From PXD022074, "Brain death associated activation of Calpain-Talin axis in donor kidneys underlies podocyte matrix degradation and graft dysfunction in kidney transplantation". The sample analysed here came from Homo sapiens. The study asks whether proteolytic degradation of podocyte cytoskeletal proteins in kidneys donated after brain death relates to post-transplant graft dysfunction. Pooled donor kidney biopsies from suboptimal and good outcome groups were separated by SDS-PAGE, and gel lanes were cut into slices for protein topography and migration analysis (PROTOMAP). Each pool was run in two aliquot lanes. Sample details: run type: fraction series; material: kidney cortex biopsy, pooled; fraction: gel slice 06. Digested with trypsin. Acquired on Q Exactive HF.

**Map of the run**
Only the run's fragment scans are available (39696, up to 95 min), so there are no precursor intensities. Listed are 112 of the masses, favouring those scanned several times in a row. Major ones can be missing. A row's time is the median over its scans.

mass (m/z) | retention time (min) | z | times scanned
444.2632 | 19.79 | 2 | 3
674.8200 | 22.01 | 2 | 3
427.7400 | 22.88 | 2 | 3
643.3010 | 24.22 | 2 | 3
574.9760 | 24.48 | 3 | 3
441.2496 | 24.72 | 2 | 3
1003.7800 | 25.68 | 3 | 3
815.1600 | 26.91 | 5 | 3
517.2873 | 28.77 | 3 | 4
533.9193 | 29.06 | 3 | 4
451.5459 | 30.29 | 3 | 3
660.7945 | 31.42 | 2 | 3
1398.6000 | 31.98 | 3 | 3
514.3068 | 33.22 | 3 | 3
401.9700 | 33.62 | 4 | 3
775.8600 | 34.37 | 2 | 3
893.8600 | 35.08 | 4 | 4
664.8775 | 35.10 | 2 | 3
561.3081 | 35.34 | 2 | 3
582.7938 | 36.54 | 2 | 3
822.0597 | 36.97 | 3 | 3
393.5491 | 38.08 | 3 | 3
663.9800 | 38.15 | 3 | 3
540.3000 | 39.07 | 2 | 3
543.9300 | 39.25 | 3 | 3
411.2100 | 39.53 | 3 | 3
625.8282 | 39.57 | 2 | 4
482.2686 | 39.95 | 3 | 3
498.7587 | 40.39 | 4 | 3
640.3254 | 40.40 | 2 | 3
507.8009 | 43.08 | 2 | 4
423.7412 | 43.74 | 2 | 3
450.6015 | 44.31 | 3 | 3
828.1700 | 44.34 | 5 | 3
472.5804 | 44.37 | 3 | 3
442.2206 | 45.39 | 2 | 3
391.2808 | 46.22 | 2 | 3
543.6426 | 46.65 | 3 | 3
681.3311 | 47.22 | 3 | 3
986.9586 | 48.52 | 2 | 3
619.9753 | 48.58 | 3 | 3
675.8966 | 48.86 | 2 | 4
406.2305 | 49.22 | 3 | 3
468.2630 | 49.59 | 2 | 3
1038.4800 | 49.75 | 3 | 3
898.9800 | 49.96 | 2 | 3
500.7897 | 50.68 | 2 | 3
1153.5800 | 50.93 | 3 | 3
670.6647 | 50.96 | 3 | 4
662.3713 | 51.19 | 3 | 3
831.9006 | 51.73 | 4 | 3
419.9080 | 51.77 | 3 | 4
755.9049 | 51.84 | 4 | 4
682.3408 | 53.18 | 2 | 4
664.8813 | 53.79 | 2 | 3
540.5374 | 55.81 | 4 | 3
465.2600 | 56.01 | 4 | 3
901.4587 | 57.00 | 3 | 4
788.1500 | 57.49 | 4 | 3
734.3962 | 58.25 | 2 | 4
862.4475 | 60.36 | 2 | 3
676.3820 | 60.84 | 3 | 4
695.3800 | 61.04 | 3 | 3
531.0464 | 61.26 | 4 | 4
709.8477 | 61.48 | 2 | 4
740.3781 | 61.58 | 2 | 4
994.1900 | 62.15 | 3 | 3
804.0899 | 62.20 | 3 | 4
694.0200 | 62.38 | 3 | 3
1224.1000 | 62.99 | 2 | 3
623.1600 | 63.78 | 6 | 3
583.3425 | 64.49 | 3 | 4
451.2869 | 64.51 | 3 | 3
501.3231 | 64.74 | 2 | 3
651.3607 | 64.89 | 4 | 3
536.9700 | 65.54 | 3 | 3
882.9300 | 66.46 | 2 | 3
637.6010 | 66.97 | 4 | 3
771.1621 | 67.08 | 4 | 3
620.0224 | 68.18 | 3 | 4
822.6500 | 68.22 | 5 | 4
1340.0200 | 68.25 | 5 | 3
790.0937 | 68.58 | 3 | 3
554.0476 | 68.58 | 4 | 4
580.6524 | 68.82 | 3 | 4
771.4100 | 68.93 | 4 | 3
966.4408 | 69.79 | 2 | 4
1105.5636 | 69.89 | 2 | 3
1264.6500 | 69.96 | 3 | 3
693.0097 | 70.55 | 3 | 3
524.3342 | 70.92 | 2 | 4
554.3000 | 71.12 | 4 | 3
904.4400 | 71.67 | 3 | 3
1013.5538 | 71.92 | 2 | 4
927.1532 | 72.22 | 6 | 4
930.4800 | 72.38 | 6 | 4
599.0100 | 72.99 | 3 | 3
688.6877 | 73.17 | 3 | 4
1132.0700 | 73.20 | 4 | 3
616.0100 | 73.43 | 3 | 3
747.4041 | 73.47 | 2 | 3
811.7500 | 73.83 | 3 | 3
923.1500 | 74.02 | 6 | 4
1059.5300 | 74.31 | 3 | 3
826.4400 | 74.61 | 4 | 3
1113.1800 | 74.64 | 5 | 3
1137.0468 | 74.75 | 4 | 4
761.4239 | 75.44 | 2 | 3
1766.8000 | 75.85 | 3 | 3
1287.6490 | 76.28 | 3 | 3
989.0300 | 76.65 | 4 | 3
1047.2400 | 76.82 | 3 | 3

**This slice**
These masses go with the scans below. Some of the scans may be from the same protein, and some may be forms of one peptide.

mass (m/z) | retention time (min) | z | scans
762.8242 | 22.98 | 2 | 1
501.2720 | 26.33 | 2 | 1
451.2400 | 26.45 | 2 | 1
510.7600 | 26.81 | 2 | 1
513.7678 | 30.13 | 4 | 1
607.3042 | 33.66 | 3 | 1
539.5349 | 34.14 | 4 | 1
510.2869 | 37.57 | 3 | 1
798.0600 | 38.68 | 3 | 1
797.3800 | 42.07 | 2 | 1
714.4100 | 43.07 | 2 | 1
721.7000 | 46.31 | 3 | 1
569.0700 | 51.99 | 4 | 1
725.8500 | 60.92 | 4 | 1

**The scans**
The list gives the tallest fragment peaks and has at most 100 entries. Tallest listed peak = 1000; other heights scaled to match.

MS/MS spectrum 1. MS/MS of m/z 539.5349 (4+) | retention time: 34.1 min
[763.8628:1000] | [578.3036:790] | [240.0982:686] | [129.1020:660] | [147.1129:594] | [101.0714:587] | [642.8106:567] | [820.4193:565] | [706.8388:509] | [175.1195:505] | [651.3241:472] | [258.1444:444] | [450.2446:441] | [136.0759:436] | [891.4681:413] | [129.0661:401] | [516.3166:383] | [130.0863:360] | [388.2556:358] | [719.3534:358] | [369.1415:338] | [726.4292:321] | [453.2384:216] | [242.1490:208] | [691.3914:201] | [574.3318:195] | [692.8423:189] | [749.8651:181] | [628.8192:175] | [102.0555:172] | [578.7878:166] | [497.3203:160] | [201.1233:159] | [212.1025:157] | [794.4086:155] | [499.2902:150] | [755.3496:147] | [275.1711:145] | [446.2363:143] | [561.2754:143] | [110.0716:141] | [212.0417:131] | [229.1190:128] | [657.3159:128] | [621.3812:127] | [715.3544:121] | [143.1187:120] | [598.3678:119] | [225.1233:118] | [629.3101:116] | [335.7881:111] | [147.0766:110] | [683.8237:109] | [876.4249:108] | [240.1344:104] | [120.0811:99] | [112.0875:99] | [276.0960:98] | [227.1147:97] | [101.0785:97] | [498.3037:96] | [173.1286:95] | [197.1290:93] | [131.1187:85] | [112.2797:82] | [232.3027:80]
Ion assignments: 101.0714 [imm Q] | 102.0555 [imm E] | 112.0875 [imm R-NH3] | 129.1020 [y1-H2O+] | 130.0863 [y1-NH3+] | 147.1129 [y1+] | 201.1233 [a2+] | 229.1190 [b2+] | 258.1444 [y2-NH3+] | 275.1711 [y2+] | 388.2556 [y3+] | 498.3037 [y4-H2O+] | 499.2902 [y4-NH3+] | 516.3166 [y4+] | 642.8106 [b11++] | 706.8388 [b12++] | 755.3496 [b13-NH3++] | 763.8628 [b13++] | 820.4193 [b14++]
Putative peptide: VEADRGRELEEQNLQLQK (prob. 90%)
Protein: Cingulin (CGN, Q9P2M7)

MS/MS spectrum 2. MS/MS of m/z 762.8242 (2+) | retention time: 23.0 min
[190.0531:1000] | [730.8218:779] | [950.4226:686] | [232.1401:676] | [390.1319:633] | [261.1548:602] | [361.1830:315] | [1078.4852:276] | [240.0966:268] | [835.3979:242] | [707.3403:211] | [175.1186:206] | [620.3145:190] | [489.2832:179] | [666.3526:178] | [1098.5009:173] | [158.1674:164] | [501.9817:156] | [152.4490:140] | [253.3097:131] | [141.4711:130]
Ion assignments: 175.1186 [y1+] | 190.0531 [b1+] | 232.1401 [y2+] | 361.1830 [y3+] | 489.2832 [y4+] | 620.3145 [y5+] | 707.3403 [y6+] | 730.8218 [p-CH4SO++] | 835.3979 [y7+] | 950.4226 [y8+] | 1078.4852 [y9+]
Putative peptide: (ac)-M(ox)EQQDQSMKEGR (prob. 99%)
Protein: Solute carrier family 2, facilitated glucose transporter member 5 (SLC2A5, P22732)

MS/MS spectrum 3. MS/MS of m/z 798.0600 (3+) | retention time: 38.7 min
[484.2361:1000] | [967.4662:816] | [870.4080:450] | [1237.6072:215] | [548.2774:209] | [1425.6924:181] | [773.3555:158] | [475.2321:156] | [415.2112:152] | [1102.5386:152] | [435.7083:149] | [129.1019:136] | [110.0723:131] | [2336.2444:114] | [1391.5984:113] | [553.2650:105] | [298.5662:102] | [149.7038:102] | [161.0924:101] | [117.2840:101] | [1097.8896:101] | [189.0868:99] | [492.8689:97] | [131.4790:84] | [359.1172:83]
Ion assignments: 110.0723 [imm H] | 129.1019 [y1-H2O+] | 161.0924 [a2+] | 189.0868 [b2+] | 415.2112 [y3+] | 435.7083 [y8++] | 475.2321 [y9-H2O++] | 484.2361 [y9++] | 773.3555 [y7+] | 870.4080 [y8+] | 967.4662 [y9+] | 1102.5386 [y20++] | 1425.6924 [b13+]
Putative peptide: STPDLLRDQQEAAPPGSVDHMK (prob. 60%); or something else (prob. 40%)
Protein: Cingulin (CGN, Q9P2M7), if the peptide is right

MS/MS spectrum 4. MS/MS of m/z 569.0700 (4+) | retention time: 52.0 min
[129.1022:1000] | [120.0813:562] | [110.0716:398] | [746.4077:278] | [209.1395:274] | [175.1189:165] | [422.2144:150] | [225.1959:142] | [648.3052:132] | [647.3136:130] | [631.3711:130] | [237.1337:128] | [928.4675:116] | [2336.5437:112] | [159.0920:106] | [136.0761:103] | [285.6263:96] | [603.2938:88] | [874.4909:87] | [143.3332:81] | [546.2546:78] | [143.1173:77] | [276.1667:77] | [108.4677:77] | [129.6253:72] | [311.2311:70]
Ion assignments: 110.0716 [imm H] | 175.1189 [y1+] | 209.1395 [a2+] | 237.1337 [b2+] | 276.1667 [y2+] | 422.2144 [b4+] | 631.3711 [y5+] | 648.3052 [b6+] | 746.4077 [y6+] | 874.4909 [y7+]
Putative peptide: HVQGPEPAKEVLLKDLLETR selected as M+1 (prob. 90%)
Protein: Cingulin (CGN, Q9P2M7)

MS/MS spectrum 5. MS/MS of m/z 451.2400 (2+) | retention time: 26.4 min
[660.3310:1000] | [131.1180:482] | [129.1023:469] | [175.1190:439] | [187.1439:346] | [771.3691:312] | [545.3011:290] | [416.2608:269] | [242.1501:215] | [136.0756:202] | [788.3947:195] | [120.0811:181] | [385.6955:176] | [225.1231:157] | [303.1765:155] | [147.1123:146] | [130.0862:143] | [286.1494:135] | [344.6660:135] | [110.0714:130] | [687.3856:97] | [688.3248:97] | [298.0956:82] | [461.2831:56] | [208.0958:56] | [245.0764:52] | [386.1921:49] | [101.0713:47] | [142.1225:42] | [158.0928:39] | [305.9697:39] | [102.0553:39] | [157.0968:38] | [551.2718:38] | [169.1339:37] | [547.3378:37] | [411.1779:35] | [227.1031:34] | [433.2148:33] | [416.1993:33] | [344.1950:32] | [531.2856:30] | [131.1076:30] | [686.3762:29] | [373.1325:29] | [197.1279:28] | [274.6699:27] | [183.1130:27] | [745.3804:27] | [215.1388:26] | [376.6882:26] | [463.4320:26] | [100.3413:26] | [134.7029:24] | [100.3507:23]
Ion assignments: 101.0713 [imm Q] | 102.0553 [imm E] | 158.0928 [y1-NH3+] | 175.1190 [y1+] | 225.1231 [b2-NH3+] | 242.1501 [b2+] | 245.0764 [internal-DE] | 286.1494 [y2-NH3+] | 303.1765 [y2+] | 373.1325 [internal-QDE] | 385.6955 [y6-H2O++] | 416.2608 [y3+] | 545.3011 [y4+] | 660.3310 [y5+] | 771.3691 [y6-NH3+] | 788.3947 [y6+]
Putative peptide: LQDEIQR (prob. 99%)
Protein: Cingulin (CGN, Q9P2M7) (or a close relative)

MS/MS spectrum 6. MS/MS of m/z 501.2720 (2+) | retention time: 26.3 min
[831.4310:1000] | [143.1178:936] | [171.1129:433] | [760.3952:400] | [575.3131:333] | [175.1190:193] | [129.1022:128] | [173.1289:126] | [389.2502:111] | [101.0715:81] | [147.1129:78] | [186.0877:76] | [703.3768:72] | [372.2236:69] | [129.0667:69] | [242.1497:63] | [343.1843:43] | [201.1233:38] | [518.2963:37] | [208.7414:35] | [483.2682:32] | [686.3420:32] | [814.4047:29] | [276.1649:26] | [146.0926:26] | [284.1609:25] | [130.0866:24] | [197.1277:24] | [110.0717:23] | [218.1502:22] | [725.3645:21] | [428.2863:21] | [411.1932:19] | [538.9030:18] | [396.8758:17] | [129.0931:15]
Ion assignments: 101.0715 [imm Q] | 129.0667 [internal-AG] | 143.1178 [a2+] | 171.1129 [b2+] | 175.1190 [y1+] | 186.0877 [internal-GQ] | 242.1497 [b3+] | 276.1649 [y2+] | 343.1843 [y6-H2O++] | 372.2236 [y3-NH3+] | 389.2502 [y3+] | 518.2963 [y4+] | 575.3131 [y5+] | 686.3420 [y6-NH3+] | 703.3768 [y6+] | 760.3952 [y7+] | 814.4047 [y8-NH3+] | 831.4310 [y8+]
Putative peptide: AVAGQGELTR (prob. 99%)
Protein: Cingulin (CGN, Q9P2M7)

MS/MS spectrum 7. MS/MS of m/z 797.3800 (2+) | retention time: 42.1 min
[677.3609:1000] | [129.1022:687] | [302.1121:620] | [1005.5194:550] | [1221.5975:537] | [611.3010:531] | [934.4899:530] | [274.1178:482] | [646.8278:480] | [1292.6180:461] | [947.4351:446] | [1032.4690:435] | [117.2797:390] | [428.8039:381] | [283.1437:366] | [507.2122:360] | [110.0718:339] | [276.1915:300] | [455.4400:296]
Ion assignments: 274.1178 [a2+] | 302.1121 [b2+] | 611.3010 [y12++] | 646.8278 [y13++] | 677.3609 [y7+] | 934.4899 [y9+] | 1005.5194 [y10+] | 1221.5975 [y12+] | 1292.6180 [y13+]
Putative peptide: DWASEAEKTSGGLSR (prob. 90%)
Protein: Cingulin (CGN, Q9P2M7)

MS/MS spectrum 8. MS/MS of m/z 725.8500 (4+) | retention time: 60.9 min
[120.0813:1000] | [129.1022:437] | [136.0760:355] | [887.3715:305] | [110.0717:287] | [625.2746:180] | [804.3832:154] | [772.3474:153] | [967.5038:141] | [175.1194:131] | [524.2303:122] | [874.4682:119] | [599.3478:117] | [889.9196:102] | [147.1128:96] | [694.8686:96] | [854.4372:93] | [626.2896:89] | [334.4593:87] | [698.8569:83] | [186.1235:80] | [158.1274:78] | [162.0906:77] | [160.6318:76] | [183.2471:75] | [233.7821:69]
Ion assignments: 110.0717 [imm H] | 120.0813 [imm F] | 158.1274 [internal-GK-CO] | 175.1194 [y1+] | 186.1235 [internal-GK] | 524.2303 [y4+] | 625.2746 [y5+] | 772.3474 [y6+] | 804.3832 [b15++] | 887.3715 [y7+]
Putative peptide: LGKLEFAQDAHGQPDVSAFDFTSMMR selected as M+2 (prob. 60%); or something else (prob. 40%)
Protein: [F-actin]-monooxygenase MICAL1 (MICAL1, Q8TDZ2), if the peptide is right

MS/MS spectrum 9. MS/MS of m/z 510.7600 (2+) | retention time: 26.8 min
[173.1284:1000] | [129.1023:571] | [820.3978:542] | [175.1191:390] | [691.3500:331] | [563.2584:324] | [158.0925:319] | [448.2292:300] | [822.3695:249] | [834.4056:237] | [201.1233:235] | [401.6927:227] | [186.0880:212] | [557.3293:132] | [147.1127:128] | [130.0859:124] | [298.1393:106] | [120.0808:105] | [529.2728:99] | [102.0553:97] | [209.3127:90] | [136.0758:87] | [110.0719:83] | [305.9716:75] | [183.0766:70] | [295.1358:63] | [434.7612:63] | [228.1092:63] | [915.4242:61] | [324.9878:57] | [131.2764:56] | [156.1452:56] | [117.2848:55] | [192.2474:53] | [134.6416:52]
Ion assignments: 102.0553 [imm E] | 158.0925 [y1-NH3+] | 173.1284 [a2+] | 175.1191 [y1+] | 201.1233 [b2+] | 401.6927 [y6-H2O++] | 448.2292 [y3+] | 563.2584 [y4+] | 691.3500 [y5+] | 820.3978 [y6+]
Putative peptide: SLEKDSWR (prob. 99%)
Protein: Cingulin (CGN, Q9P2M7)

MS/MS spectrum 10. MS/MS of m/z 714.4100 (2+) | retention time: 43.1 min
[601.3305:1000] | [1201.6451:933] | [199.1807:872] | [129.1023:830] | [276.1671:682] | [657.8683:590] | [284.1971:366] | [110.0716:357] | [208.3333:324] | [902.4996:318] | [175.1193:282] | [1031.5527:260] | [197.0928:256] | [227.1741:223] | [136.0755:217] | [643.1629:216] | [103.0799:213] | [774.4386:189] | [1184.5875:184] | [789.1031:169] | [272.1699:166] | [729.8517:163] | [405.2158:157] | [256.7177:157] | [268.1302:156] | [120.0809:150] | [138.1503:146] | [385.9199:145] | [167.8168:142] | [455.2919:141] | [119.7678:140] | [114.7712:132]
Ion assignments: 175.1193 [y1+] | 199.1807 [a2+] | 227.1741 [b2+] | 276.1671 [y2+] | 284.1971 [b3+] | 405.2158 [y3+] | 601.3305 [y10++] | 657.8683 [y11++] | 774.4386 [y6+] | 902.4996 [y7+] | 1031.5527 [y8+] | 1201.6451 [y10+]
Putative peptide: ILGLEQQLKETR (prob. 90%)
Protein: Cingulin (CGN, Q9P2M7)

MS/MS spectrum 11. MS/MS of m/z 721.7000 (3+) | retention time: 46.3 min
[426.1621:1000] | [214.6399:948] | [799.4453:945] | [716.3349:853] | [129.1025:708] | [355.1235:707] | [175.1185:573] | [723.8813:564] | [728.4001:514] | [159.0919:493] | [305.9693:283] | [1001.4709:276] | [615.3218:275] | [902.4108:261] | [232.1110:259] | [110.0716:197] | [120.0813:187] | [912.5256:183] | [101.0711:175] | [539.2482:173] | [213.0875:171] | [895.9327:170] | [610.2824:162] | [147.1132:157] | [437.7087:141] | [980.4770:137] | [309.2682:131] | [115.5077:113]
Ion assignments: 101.0711 [imm Q] | 120.0813 [imm F] | 159.0919 [imm W] | 175.1185 [y1+] | 214.6399 [y3++] | 716.3349 [b6+] | 723.8813 [y11++] | 895.9327 [y14++] | 902.4108 [b7+] | 1001.4709 [b8+]
Putative peptide: SRQTQDWVLQSFEEPRR selected as M+1 (prob. 90%)
Protein: Cingulin (CGN, Q9P2M7)

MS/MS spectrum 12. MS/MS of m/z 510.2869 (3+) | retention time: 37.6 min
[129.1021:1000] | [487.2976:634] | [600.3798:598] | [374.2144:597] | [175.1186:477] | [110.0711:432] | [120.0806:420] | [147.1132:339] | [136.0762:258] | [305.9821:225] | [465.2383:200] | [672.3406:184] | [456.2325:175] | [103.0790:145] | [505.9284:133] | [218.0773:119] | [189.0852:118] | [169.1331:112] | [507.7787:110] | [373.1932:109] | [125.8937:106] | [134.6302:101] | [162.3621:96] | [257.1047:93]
Ion assignments: 175.1186 [y1+] | 189.0852 [a2+] | 374.2144 [y3+] | 456.2325 [b8-H2O++] | 465.2383 [b8++] | 487.2976 [y4+] | 600.3798 [y5+]
Putative peptide: DTARLDKELLAQR (prob. 90%)
Protein: Cingulin (CGN, Q9P2M7)

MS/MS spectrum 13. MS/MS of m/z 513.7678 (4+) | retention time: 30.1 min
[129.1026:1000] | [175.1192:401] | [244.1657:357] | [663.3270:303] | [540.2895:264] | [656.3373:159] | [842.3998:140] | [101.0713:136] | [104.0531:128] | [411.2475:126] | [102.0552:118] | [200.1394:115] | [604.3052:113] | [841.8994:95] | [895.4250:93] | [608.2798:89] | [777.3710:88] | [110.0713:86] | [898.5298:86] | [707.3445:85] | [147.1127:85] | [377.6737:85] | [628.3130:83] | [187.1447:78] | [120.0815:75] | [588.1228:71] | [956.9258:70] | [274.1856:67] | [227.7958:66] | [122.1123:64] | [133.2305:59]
Ion assignments: 101.0713 [a2+] | 102.0552 [imm E] | 110.0713 [imm H] | 175.1192 [y1+] | 274.1856 [y2+] | 411.2475 [y3+] | 540.2895 [y4+] | 604.3052 [y15+++] | 663.3270 [y11++] | 707.3445 [b13++] | 841.8994 [y14++] | 842.3998 [y14++ M+1]
Putative peptide: GALKEEVASRDQEVEHVR (prob. 90%)
Protein: Cingulin (CGN, Q9P2M7)

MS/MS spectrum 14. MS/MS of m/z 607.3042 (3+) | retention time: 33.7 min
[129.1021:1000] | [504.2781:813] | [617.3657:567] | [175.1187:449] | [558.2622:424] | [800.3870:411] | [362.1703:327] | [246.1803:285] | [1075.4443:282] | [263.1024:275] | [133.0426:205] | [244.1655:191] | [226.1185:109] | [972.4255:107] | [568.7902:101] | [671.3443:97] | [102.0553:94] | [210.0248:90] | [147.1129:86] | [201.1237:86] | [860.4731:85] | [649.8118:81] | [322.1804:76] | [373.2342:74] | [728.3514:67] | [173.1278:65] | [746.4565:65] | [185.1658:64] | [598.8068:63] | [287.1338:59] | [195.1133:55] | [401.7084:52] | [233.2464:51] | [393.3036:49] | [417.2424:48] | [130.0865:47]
Ion assignments: 102.0553 [imm E] | 133.0426 [imm C(cam)] | 173.1278 [internal-IS-CO] | 175.1187 [y1+] | 201.1237 [internal-IS] | 287.1338 [y2-NH3+] | 373.2342 [y6++] | 417.2424 [y3+] | 504.2781 [y4+] | 558.2622 [b5+] | 617.3657 [y5+] | 649.8118 [b11-H2O++] | 671.3443 [b6+] | 800.3870 [b7+] | 860.4731 [y7+] | 1075.4443 [b9+]
Putative peptide: SARQDLEC(cam)DKISLER (prob. 99%)
Protein: Cingulin (CGN, Q9P2M7)

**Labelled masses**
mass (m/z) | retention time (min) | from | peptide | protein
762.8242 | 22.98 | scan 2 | (ac)-M(ox)EQQDQSMKEGR | SLC2A5
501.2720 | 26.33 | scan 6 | AVAGQGELTR | CGN
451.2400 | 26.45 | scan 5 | LQDEIQR | CGN (or a close relative)
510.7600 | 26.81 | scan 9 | SLEKDSWR | CGN
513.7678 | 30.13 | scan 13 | GALKEEVASRDQEVEHVR | CGN
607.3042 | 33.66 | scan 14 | SARQDLEC(cam)DKISLER | CGN
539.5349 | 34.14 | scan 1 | VEADRGRELEEQNLQLQK | CGN
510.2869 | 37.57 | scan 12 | DTARLDKELLAQR | CGN
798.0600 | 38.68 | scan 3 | STPDLLRDQQEAAPPGSVDHMK (uncertain) | CGN, if the peptide is right
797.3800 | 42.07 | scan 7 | DWASEAEKTSGGLSR | CGN
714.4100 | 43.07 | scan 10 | ILGLEQQLKETR | CGN
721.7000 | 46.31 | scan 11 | SRQTQDWVLQSFEEPRR selected as M+1 | CGN
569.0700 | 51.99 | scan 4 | HVQGPEPAKEVLLKDLLETR selected as M+1 | CGN
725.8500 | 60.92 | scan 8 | LGKLEFAQDAHGQPDVSAFDFTSMMR selected as M+2 (uncertain) | MICAL1, if the peptide is right

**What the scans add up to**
- Scans 1, 4, 5, 6, 7, 9, 10, 11, 12, 13 and 14: 11 peptides of Cingulin (CGN, Q9P2M7). These scans cover residues 266-282, 357-366, 454-473, 502-519, 671-688, 739-750, 896-917, 930-942, 1011-1025 and 1151-1158 of its 1203 residues. 1 of the peptides could also come from a close relative. Scan 3 may belong here too.